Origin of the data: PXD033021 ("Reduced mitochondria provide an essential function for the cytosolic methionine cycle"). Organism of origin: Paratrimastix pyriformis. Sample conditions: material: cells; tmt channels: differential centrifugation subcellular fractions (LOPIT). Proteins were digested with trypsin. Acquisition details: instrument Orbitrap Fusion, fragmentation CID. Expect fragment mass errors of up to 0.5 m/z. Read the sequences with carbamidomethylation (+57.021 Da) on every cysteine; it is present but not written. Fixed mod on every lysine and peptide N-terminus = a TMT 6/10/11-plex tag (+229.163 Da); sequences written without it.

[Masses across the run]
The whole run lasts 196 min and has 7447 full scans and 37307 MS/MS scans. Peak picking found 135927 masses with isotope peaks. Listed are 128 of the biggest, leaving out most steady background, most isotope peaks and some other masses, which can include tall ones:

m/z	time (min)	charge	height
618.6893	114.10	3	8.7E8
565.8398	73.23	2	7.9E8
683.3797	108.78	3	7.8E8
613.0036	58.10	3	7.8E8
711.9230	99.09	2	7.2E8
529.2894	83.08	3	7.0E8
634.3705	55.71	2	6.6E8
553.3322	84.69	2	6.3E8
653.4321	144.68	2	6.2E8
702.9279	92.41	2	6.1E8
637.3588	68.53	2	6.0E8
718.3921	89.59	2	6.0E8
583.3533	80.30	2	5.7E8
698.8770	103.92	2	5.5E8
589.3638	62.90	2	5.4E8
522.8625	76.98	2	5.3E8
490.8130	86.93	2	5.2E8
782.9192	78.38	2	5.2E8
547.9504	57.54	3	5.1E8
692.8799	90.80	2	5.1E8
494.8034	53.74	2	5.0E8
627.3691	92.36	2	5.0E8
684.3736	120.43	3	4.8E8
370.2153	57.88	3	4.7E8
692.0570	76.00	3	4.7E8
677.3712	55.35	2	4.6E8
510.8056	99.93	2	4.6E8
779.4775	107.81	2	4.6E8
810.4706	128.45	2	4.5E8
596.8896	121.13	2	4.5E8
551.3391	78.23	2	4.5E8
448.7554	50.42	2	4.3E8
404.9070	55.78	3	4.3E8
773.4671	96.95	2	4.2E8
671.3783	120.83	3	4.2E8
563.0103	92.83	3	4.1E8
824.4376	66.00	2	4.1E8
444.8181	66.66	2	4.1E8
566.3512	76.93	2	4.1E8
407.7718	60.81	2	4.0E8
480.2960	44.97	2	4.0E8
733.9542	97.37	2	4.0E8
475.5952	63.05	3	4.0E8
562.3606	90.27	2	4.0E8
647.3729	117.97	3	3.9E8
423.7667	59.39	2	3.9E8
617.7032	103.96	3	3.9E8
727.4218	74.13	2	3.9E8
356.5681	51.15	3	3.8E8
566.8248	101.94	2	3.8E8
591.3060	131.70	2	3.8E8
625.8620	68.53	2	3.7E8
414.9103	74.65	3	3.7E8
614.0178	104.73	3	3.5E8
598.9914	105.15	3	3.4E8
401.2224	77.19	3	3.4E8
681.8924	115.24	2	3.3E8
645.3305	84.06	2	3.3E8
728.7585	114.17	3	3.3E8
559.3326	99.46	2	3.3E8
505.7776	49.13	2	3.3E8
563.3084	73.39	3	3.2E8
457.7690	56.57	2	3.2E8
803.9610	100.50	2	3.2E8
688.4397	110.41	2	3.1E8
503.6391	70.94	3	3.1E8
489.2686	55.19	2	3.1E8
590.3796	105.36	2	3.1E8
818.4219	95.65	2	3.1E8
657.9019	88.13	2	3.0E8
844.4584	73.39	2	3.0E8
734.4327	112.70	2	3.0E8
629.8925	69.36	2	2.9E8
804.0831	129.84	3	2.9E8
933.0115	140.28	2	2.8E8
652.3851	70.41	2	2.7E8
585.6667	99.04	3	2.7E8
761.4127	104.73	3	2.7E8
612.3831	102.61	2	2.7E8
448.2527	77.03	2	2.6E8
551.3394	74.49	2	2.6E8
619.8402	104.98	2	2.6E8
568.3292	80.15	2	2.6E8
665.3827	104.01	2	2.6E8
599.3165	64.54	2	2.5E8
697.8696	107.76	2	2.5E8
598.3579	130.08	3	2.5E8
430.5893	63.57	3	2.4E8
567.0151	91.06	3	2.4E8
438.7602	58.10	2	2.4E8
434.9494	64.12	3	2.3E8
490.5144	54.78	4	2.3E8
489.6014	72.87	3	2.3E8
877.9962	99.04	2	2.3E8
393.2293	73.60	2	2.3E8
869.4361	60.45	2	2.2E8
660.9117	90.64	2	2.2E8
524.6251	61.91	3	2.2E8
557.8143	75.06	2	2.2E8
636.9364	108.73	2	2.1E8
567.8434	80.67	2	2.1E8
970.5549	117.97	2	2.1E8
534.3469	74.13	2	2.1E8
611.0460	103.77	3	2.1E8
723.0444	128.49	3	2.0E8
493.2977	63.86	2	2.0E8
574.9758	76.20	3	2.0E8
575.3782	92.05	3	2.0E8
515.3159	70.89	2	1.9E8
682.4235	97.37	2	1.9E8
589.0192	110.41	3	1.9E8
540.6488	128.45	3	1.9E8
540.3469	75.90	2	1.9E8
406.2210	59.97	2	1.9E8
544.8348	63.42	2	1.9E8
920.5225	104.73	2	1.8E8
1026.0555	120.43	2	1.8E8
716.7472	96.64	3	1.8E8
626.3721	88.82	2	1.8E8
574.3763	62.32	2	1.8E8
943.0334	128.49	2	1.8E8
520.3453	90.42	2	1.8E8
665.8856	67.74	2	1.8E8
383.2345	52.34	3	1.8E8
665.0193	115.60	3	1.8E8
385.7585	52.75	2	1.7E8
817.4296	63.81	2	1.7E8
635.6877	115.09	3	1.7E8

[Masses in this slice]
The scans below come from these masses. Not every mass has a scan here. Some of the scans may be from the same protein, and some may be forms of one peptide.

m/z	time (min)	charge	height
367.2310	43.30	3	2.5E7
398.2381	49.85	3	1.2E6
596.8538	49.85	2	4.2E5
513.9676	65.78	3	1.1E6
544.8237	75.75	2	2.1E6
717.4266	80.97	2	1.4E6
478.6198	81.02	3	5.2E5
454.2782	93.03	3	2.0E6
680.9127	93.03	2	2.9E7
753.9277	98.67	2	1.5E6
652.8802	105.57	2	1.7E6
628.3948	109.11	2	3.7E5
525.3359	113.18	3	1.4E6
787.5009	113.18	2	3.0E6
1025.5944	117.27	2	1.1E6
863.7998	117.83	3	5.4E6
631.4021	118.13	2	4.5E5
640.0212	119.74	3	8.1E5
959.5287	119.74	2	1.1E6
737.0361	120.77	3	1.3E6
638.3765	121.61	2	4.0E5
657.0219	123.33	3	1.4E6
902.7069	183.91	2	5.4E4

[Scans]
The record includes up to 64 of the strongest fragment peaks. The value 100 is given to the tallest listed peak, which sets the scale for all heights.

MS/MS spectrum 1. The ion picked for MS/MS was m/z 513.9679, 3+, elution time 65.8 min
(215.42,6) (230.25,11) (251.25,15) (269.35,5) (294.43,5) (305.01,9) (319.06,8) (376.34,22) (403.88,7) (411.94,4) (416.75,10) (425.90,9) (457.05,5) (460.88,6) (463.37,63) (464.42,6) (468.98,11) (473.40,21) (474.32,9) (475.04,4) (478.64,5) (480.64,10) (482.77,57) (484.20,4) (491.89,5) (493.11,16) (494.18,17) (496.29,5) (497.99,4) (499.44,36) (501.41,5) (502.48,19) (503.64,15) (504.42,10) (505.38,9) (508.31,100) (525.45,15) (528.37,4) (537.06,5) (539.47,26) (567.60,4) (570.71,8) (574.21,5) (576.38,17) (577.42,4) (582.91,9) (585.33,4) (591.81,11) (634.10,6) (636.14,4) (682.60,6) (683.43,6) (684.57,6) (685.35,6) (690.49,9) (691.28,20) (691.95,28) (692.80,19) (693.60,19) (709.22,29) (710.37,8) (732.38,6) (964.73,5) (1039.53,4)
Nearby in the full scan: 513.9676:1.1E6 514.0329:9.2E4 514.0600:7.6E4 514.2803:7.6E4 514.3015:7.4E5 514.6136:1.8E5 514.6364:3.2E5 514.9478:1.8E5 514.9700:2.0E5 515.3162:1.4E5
Leading candidate: RDTFTNLSK
ID confidence: 99%
Fragment ions: b2 2+ = 251.25, y1 = 376.34, b5-H2O 2+ = 416.75, b5 2+ = 425.90, y2 = 463.37, y2 isotope = 464.42, a2 = 473.40, b6 2+ = 482.77, b2 = 501.41, precursor-H2O 3+ = 508.31, b7 2+ = 539.47, y3 = 576.38, y3 isotope = 577.42, b8 2+ = 582.91, b3-NH3 = 585.33, y4 = 690.49, b6 = 964.73, y7 = 1039.53

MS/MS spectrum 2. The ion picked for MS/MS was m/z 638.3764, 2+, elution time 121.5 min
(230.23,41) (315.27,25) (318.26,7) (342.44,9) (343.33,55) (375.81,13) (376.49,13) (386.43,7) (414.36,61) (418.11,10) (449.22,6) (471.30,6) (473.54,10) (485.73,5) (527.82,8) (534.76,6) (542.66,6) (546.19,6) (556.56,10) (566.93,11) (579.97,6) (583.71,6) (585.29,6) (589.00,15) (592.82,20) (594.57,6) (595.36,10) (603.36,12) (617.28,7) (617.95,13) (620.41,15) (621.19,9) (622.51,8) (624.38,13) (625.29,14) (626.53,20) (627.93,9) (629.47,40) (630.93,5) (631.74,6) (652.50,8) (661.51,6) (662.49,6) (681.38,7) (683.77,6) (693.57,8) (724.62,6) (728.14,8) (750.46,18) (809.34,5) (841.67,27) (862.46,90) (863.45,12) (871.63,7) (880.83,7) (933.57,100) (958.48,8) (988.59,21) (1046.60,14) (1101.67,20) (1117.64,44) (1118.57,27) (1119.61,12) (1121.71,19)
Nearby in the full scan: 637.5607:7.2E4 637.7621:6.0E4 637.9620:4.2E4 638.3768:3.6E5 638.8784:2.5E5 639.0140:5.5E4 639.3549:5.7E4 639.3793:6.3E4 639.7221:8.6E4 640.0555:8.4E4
Leading candidate: IAPLGCFLR
ID confidence: 95%
Fragment ions: a1 = 315.27, b1 = 343.33, a2 = 386.43, b2 = 414.36, y4 = 595.36, b4 = 624.38, precursor-H2O 2+ = 629.47, y5 = 652.50, b5 = 681.38, b6 = 841.67, y7 = 862.46, y7 isotope = 863.45, y8 = 933.57, b7 = 988.59, b8 = 1101.67

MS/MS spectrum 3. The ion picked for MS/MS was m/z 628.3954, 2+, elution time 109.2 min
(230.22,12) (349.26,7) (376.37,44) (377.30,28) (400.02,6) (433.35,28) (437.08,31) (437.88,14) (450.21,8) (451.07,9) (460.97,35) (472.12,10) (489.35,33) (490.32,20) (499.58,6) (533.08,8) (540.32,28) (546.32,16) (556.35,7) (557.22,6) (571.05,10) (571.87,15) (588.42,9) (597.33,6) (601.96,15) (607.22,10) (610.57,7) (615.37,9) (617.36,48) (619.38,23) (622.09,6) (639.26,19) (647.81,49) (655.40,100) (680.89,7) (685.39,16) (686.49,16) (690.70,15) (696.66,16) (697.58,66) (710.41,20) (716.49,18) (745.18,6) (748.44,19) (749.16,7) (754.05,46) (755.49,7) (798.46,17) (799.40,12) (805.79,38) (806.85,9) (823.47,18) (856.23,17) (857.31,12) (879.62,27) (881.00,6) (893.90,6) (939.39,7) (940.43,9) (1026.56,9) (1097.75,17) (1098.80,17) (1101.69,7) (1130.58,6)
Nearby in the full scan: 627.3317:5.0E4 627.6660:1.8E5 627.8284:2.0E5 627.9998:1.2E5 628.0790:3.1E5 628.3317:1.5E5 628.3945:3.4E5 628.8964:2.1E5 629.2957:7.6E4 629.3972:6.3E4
Leading candidate: FYVALGK
ID confidence: 99%
Fragment ions: a1 = 349.26, y1 = 376.37, y2 = 433.35, b2 = 540.32, y3 = 546.32, y4 = 617.36, precursor-H2O 2+ = 619.38, b3 = 639.26, b4 = 710.41, y5 = 716.49, b5 = 823.47, y6 = 879.62

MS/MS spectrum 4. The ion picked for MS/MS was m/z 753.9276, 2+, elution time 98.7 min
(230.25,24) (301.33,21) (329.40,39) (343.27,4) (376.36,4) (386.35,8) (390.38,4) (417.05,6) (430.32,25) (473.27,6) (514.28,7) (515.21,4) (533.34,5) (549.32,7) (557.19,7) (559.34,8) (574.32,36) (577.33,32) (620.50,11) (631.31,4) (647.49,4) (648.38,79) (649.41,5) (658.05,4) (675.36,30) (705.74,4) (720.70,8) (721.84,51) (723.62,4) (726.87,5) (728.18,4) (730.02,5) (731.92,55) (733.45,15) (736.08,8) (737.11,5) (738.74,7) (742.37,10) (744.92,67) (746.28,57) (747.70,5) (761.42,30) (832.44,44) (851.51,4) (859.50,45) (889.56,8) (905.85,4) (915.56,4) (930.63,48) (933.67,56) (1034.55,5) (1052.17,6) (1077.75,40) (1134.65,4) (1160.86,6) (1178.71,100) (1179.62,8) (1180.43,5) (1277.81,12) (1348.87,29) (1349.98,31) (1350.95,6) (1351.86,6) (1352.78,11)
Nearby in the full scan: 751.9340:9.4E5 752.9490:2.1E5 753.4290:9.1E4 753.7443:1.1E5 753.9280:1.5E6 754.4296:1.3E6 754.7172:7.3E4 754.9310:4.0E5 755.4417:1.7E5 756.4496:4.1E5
Leading candidate: VTFAIATPSASGR
ID confidence: 99%
Fragment ions: a1 = 301.33, b1 = 329.40, y4 = 390.38, b2 = 430.32, a3 = 549.32, y6-NH3 = 557.19, b3-H2O = 559.34, y6 = 574.32, b3 = 577.33, a4 = 620.50, b4 = 648.38, b4 isotope = 649.41, y7 = 675.36, a5 = 733.45, precursor-H2O 2+ = 744.92, y8 = 746.28, b5 = 761.42, b6 = 832.44, y9 = 859.50, b7-H2O = 915.56, y10 = 930.63, b7 = 933.67, y11 = 1077.75, y12 = 1178.71, y12 isotope = 1179.62

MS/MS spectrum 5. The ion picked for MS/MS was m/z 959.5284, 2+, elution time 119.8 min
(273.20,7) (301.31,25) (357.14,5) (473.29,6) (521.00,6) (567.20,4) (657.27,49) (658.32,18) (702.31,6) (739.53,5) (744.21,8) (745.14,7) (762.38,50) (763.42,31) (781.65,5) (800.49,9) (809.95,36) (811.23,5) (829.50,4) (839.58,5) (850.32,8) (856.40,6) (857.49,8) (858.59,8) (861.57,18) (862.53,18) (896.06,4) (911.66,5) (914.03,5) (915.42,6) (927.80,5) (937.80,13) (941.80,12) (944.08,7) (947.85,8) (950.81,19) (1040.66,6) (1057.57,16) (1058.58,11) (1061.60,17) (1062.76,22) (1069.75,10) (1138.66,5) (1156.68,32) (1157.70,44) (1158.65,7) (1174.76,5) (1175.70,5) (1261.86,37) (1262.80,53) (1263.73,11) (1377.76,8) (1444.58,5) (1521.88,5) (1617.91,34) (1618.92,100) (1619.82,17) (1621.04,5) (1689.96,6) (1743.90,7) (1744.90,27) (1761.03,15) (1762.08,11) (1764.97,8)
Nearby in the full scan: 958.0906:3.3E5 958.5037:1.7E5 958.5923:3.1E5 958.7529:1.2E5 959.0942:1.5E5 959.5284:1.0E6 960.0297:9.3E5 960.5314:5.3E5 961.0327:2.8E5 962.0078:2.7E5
Leading candidate: APGSDSLTVVPVIYDR
ID confidence: 90%
Fragment ions: b1 = 301.31, b5 = 657.27, b5 isotope = 658.32, y6 = 762.38, y6 isotope = 763.42, y15-H2O 2+ = 800.49, a7 = 829.50, b7-H2O = 839.58, b7 = 857.49, y7 = 861.57, precursor-H2O 2+ = 950.81, b9 = 1057.57, b9 isotope = 1058.58, y9 = 1061.60, b10-H2O = 1138.66, b10 = 1156.68, y10-NH3 = 1157.70, y10-NH3 isotope = 1158.65, y10 = 1174.76, y10 isotope = 1175.70, y11 = 1261.86, y15 = 1617.91, b15 = 1743.90

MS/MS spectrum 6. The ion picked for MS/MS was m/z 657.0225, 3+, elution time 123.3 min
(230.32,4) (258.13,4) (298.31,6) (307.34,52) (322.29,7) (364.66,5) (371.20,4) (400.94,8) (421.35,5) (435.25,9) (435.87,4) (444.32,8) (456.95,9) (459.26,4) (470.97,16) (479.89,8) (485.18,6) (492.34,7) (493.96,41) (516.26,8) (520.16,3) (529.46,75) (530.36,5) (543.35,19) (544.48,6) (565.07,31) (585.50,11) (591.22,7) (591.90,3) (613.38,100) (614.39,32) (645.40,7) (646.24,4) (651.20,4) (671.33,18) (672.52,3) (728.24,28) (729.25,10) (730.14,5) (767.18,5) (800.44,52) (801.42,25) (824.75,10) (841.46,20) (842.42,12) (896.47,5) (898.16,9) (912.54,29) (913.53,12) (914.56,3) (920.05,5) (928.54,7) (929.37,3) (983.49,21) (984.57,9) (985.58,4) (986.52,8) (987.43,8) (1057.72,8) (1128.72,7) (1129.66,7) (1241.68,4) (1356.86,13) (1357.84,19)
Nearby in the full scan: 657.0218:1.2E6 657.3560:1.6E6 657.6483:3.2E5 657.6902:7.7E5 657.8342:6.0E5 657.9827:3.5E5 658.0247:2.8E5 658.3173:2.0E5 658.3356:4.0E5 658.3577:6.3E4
Leading candidate: TLVQEWAALDPGHFR
ID confidence: 99%
Fragment ions: y3 2+ = 230.32, y5 2+ = 307.34, y2 = 322.29, y6 2+ = 364.66, y7 2+ = 421.35, b2 = 444.32, y8 2+ = 456.95, y3 = 459.26, y9 2+ = 492.34, b6 2+ = 493.96, y4 = 516.26, b7 2+ = 529.46, b3 = 543.35, b3 isotope = 544.48, b8 2+ = 565.07, y10 2+ = 585.50, y5 = 613.38, y5 isotope = 614.39, precursor-H2O 3+ = 651.20, b4 = 671.33, b4 isotope = 672.52, y6 = 728.24, y6 isotope = 729.25, b5 = 800.44, b5 isotope = 801.42, b13 2+ = 824.75, y7 = 841.46, y7 isotope = 842.42, b14 2+ = 898.16, y8 = 912.54, y8 isotope = 913.53, y9 = 983.49, y9 isotope = 984.57, b6 = 986.52, b7 = 1057.72, b8 = 1128.72, b8 isotope = 1129.66, b9 = 1241.68, b10 = 1356.86

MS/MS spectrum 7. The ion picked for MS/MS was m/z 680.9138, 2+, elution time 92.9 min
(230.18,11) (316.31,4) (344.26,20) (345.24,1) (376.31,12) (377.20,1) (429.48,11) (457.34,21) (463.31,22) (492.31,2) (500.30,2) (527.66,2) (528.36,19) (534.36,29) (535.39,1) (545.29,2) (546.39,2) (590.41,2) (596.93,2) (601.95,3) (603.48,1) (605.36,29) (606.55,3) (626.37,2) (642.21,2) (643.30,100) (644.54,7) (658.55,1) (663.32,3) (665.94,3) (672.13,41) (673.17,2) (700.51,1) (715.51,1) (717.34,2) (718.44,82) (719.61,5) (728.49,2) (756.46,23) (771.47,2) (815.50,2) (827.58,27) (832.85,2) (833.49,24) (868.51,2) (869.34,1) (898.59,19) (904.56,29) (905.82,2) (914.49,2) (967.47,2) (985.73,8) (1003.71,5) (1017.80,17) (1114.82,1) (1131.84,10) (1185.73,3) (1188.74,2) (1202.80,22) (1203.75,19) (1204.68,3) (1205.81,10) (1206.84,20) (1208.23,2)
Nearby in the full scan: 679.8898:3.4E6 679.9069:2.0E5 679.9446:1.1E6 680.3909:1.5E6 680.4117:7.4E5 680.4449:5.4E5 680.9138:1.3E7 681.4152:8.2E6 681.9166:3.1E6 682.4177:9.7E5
Leading candidate: NLADLAASK
ID confidence: 99%
Fragment ions: a1 = 316.31, b1 = 344.26, y1 = 376.31, y1 isotope = 377.20, a2 = 429.48, b2 = 457.34, y2 = 463.31, b3 = 528.36, y3 = 534.36, y3 isotope = 535.39, y4 = 605.36, y4 isotope = 606.55, b4-NH3 = 626.37, b4 = 643.30, precursor-H2O 2+ = 672.13, y5 = 718.44, y5 isotope = 719.61, a5 = 728.49, b5 = 756.46, b6 = 827.58, y6 = 833.49, b7 = 898.59, y7 = 904.56, b8 = 985.73, y8 = 1017.80

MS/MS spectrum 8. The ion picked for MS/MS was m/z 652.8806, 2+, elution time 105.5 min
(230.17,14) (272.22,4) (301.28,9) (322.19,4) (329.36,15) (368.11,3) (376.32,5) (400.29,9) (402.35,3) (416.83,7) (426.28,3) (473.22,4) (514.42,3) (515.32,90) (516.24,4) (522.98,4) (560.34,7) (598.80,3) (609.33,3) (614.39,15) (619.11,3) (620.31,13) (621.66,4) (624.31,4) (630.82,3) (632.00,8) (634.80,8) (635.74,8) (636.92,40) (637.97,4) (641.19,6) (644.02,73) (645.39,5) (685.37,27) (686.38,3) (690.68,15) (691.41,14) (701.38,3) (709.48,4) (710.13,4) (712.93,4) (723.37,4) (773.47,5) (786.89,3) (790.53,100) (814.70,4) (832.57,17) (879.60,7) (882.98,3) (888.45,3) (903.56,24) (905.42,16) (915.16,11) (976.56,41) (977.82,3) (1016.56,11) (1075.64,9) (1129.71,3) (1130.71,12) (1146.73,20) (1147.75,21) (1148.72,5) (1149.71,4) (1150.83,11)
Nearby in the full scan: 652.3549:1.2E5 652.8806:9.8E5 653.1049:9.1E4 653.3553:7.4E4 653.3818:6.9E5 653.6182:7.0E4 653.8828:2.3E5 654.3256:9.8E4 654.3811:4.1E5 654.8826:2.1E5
Leading candidate: VADVAFALNR
ID confidence: 99%
Fragment ions: y2-NH3 = 272.22, a1 = 301.28, b1 = 329.36, b2 = 400.29, y3 = 402.35, y4 = 473.22, b3 = 515.32, b3 isotope = 516.24, b4 = 614.39, y5 = 620.31, precursor-H2O 2+ = 644.02, b5 = 685.37, b5 isotope = 686.38, y6 = 691.41, y7-NH3 = 773.47, y7 = 790.53, b6 = 832.57, y8-NH3 = 888.45, b7 = 903.56, y8 = 905.42, y9 = 976.56, b8 = 1016.56, b9 = 1130.71

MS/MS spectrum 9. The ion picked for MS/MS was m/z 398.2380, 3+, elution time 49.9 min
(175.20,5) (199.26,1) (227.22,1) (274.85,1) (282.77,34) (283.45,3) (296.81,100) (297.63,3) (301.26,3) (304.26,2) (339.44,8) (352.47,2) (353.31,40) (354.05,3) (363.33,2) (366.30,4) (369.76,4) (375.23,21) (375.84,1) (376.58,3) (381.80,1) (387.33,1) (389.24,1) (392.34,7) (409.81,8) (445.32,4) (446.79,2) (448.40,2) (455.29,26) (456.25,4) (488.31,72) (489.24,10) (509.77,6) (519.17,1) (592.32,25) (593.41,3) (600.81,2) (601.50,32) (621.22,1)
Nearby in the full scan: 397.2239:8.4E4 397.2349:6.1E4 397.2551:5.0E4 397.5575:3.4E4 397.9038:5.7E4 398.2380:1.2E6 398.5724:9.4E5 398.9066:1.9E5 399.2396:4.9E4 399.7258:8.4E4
Leading candidate: APGHILAER
ID confidence: 99%
Fragment ions: y1 = 175.20, b4 2+ = 296.81, y2 = 304.26, b5 2+ = 353.31, y6 2+ = 369.76, y3 = 375.23, b6 2+ = 409.81, b7 2+ = 445.32, b3 = 455.29, b3 isotope = 456.25, y4 = 488.31, y4 isotope = 489.24, b8 2+ = 509.77, b4 = 592.32, b4 isotope = 593.41, y5 = 601.50

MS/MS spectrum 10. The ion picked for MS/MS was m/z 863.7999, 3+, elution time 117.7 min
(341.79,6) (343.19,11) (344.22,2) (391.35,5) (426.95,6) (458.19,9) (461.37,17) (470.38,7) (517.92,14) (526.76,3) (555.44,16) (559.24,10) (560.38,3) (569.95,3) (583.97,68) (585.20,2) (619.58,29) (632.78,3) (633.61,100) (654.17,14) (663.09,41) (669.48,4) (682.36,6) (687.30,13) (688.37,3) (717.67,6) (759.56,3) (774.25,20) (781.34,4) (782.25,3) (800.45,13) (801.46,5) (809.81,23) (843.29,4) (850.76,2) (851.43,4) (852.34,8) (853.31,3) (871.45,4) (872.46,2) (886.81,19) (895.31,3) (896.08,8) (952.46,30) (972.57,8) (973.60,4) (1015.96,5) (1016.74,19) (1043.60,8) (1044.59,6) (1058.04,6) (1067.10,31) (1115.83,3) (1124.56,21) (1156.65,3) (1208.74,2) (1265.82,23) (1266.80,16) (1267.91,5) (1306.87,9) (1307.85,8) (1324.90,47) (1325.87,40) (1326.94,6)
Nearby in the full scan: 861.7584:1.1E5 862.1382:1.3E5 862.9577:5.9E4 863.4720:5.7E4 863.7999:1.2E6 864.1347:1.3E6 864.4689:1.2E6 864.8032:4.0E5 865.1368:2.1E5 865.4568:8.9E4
Leading candidate: DHEAVASLGGVPAIATALQTDPAR
ID confidence: 99%
Fragment ions: b4 2+ = 341.79, y3 = 343.19, b5 2+ = 391.35, y4 = 458.19, b7-H2O 2+ = 461.37, b7 2+ = 470.38, b8-H2O 2+ = 517.92, b8 2+ = 526.76, b9 2+ = 555.44, y5 = 559.24, y5 isotope = 560.38, b10 2+ = 583.97, b11 2+ = 633.61, y13 2+ = 663.09, b4 = 682.36, y6 = 687.30, y6 isotope = 688.37, b14 2+ = 774.25, b5 = 781.34, y7 = 800.45, y7 isotope = 801.46, b15 2+ = 809.81, b6 = 852.34, b6 isotope = 853.31, y8 = 871.45, y8 isotope = 872.46, b18 2+ = 952.46, y9 = 972.57, y9 isotope = 973.60, b19 2+ = 1015.96, y10 = 1043.60, y10 isotope = 1044.59, b21 2+ = 1124.56, y11 = 1156.65, y13 = 1324.90, y13 isotope = 1325.87

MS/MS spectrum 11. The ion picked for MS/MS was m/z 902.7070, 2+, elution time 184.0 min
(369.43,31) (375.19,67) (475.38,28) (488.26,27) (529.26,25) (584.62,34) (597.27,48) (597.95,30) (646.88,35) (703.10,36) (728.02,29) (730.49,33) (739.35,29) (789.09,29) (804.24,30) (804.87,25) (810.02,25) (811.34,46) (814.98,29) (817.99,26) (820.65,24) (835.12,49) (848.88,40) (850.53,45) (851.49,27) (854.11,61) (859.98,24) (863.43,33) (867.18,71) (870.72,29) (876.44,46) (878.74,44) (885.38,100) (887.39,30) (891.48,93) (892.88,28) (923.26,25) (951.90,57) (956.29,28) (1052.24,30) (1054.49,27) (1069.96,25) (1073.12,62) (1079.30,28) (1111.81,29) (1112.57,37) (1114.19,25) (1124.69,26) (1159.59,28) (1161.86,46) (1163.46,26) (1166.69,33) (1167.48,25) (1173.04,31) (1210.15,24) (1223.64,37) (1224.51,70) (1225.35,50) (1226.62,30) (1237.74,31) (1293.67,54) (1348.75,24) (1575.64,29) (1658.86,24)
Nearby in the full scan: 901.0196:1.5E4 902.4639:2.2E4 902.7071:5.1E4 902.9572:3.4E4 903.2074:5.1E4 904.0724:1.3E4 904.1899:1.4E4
Leading candidate: unassigned

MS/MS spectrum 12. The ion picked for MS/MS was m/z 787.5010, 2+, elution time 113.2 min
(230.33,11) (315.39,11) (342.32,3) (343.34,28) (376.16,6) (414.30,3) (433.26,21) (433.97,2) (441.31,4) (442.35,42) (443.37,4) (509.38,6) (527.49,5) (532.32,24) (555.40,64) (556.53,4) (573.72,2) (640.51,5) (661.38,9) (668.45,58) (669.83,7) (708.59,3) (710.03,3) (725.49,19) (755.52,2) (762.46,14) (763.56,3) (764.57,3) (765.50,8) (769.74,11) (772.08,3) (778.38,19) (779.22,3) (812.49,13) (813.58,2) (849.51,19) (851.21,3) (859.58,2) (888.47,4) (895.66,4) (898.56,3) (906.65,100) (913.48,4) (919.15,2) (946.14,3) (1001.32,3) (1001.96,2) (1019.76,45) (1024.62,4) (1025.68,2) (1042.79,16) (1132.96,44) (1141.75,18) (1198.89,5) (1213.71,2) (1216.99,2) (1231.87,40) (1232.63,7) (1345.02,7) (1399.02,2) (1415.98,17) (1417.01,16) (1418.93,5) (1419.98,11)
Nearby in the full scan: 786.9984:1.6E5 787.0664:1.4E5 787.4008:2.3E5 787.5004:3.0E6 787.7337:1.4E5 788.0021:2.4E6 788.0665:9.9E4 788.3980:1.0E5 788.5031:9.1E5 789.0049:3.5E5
Leading candidate: IVLIGSTEVGK
ID confidence: 99%
Fragment ions: a1 = 315.39, b1 = 343.34, y1 = 376.16, a2 = 414.30, y2 = 433.26, b2 = 442.35, b2 isotope = 443.37, a3 = 527.49, y3 = 532.32, b3 = 555.40, b3 isotope = 556.53, a4 = 640.51, y4 = 661.38, b4 = 668.45, b5 = 725.49, y5 = 762.46, y5 isotope = 763.56, precursor-H2O 2+ = 778.38, b6 = 812.49, b6 isotope = 813.58, y6 = 849.51, y7-H2O = 888.47, b7-H2O = 895.66, y7 = 906.65, b7 = 913.48, y8 = 1019.76, b8-H2O = 1024.62, b8-H2O isotope = 1025.68, b8 = 1042.79, y9 = 1132.96, b9 = 1141.75, b10 = 1198.89, y10-H2O = 1213.71, y10 = 1231.87

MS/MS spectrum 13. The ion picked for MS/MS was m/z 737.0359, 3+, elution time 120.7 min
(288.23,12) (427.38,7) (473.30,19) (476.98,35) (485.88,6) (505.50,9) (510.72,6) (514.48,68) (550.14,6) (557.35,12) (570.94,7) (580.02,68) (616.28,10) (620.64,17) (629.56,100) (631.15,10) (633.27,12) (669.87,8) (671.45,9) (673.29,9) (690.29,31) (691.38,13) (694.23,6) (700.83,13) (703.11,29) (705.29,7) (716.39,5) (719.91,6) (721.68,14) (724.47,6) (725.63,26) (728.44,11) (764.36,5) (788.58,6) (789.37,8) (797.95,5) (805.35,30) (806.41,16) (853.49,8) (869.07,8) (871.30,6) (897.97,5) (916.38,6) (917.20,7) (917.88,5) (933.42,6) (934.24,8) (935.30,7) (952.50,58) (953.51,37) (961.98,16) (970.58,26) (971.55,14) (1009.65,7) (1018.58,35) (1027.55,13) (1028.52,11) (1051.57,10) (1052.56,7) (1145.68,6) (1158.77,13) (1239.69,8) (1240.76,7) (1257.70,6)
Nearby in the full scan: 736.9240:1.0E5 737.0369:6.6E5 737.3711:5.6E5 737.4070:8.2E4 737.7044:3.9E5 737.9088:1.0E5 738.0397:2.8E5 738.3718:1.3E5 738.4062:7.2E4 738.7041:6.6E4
Leading candidate: VDATGPTVGMVFDGCGQLR
ID confidence: 99%
Fragment ions: y2 = 288.23, y4 = 473.30, y8 2+ = 476.98, b9-H2O 2+ = 505.50, b9 2+ = 514.48, b10-H2O 2+ = 570.94, b10 2+ = 580.02, b4 or y5-NH3 = 616.28, y11 2+ or b11-H2O 2+ = 620.64, b11 2+ = 629.56, y5 = 633.27, y12 2+ = 669.87, b5 or y6-NH3 = 673.29, y6 = 690.29, y6 isotope = 691.38, b12 2+ = 703.11, y7 = 805.35, y7 isotope = 806.41, b7-H2O = 853.49, b15 2+ = 869.07, y8 = 952.50, y8 isotope = 953.51, b8 = 970.58, b8 isotope = 971.55, b9 = 1027.55, b9 isotope = 1028.52, y9 = 1051.57, y9 isotope = 1052.56, b11-H2O or y11 = 1239.69, b11 = 1257.70

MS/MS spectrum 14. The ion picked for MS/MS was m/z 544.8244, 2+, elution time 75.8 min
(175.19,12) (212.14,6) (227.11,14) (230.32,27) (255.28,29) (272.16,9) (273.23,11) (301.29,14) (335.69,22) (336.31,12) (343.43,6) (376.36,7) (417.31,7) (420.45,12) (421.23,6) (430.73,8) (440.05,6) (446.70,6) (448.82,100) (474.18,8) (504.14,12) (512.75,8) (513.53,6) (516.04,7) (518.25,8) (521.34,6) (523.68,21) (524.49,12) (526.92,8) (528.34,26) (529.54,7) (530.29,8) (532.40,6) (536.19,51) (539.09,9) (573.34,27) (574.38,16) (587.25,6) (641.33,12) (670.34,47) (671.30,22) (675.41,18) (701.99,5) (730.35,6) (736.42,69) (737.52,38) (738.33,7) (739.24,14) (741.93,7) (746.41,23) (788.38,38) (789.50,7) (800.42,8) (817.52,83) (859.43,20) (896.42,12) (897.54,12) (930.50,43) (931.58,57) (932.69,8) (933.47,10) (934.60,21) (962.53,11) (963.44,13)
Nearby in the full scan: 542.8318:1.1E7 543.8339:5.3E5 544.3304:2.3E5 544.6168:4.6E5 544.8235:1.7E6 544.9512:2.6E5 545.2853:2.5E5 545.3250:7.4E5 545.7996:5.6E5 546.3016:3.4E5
Leading candidate: AFLNAAPR
ID confidence: 99%
Fragment ions: y1 = 175.19, y2 = 272.16, a1 = 273.23, b1 = 301.29, y3 = 343.43, a2 = 420.45, y5 = 528.34, precursor-H2O 2+ = 536.19, y6 = 641.33, b4 = 675.41, b5 = 746.41, y7 = 788.38, b6-NH3 = 800.42, b6 = 817.52

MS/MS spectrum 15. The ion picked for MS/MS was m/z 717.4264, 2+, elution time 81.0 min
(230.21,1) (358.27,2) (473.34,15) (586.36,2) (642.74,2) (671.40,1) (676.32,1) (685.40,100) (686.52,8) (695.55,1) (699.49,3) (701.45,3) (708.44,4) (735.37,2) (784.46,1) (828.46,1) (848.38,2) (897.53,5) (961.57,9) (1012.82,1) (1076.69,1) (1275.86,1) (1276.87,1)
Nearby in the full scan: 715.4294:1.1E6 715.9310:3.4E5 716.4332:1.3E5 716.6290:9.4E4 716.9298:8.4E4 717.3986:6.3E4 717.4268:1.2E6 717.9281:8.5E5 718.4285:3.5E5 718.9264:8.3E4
Leading candidate: QM(ox)TELLPK
ID confidence: 99%
Fragment ions: y2 = 473.34, y3 = 586.36, y4 = 699.49, precursor-H2O 2+ = 708.44, b4 = 735.37, b5 = 848.38, b6 = 961.57

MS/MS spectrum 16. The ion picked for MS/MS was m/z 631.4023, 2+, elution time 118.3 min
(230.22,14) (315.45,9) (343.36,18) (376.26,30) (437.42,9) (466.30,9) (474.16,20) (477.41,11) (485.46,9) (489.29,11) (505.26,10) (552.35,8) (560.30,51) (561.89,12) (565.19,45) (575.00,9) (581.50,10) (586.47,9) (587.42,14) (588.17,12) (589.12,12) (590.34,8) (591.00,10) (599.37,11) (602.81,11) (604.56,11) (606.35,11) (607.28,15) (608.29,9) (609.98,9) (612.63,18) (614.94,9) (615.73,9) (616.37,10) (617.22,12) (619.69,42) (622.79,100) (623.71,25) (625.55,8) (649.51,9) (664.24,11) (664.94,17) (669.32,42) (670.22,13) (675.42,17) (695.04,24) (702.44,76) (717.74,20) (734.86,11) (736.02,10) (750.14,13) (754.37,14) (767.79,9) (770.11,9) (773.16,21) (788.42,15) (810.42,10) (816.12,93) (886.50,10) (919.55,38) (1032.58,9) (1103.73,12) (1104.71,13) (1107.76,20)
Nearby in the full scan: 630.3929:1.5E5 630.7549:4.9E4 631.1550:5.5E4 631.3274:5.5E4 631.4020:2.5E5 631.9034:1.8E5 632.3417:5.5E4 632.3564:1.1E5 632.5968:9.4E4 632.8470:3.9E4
Leading candidate: LMLDALK
ID confidence: 99%
Fragment ions: b1 = 343.36, y1 = 376.26, b2 = 474.16, y2 = 489.29, y3 = 560.30, b3 = 587.42, precursor-H2O 2+ = 622.79, y4 = 675.42, b4 = 702.44, y5 = 788.42, b6 = 886.50, y6 = 919.55

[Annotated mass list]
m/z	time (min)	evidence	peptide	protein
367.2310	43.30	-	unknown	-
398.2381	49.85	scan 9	APGHILAER	Versican core protein (A0ABQ8UFD5)
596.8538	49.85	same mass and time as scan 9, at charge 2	APGHILAER	Versican core protein (A0ABQ8UFD5)
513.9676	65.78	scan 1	RDTFTNLSK	Ras-related protein RABC1 (A0ABQ8UFP7)
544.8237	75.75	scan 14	AFLNAAPR	1-alkyl-2-acetylglycerophosphocholine esterase (A0ABQ8UPR0)
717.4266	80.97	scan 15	QM(ox)TELLPK	Ion-transporting P-type ATPase (A0ABQ8UUE7)
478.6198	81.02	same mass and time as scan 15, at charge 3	QM(ox)TELLPK	Ion-transporting P-type ATPase (A0ABQ8UUE7)
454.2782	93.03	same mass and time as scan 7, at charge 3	NLADLAASK	Ion-transporting P-type ATPase (A0ABQ8UUE7)
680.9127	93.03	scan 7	NLADLAASK	Ion-transporting P-type ATPase (A0ABQ8UUE7)
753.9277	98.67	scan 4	VTFAIATPSASGR	Versican core protein (A0ABQ8UFD5)
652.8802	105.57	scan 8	VADVAFALNR	1-alkyl-2-acetylglycerophosphocholine esterase (A0ABQ8UPR0)
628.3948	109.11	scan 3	FYVALGK	Versican core protein (A0ABQ8UFD5)
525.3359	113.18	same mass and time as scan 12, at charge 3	IVLIGSTEVGK	Ras-related protein RABC1 (A0ABQ8UFP7)
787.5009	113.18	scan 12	IVLIGSTEVGK	Ras-related protein RABC1 (A0ABQ8UFP7)
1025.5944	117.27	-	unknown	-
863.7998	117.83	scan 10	DHEAVASLGGVPAIATALQTDPAR	Ion-transporting P-type ATPase (A0ABQ8UUE7)
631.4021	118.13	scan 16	LMLDALK	Ion-transporting P-type ATPase (A0ABQ8UUE7)
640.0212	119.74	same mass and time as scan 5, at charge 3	APGSDSLTVVPVIYDR	Versican core protein (A0ABQ8UFD5)
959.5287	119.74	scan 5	APGSDSLTVVPVIYDR	Versican core protein (A0ABQ8UFD5)
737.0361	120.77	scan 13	VDATGPTVGMVFDGCGQLR	Versican core protein (A0ABQ8UFD5)
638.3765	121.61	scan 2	IAPLGCFLR	1-alkyl-2-acetylglycerophosphocholine esterase (A0ABQ8UPR0)
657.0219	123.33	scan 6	TLVQEWAALDPGHFR	1-alkyl-2-acetylglycerophosphocholine esterase (A0ABQ8UPR0)
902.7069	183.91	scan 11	unknown	-

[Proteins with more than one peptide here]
- Scans 1 and 12: 2 peptides of Ras-related protein RABC1 (PAPYR_8678, A0ABQ8UFP7). These scans cover residues 425-435 and 507-515 of its 629 residues.
- Scans 2, 6, 8 and 14: 4 peptides of 1-alkyl-2-acetylglycerophosphocholine esterase (PAPYR_4574, A0ABQ8UPR0). These scans cover residues 218-225, 377-386, 635-643 and 695-709 of its 728 residues.
- Scans 3, 4, 5, 9 and 13: 5 peptides of Versican core protein (PAPYR_8895, A0ABQ8UFD5). These scans cover residues 625-643, 1502-1517, 1721-1736 and 2328-2340 of its 2615 residues.
- Scans 7, 10, 15 and 16: 4 peptides of Ion-transporting P-type ATPase (PAPYR_761, A0ABQ8UUE7). These scans cover residues 20-52, 85-91 and 665-672 of its 1045 residues.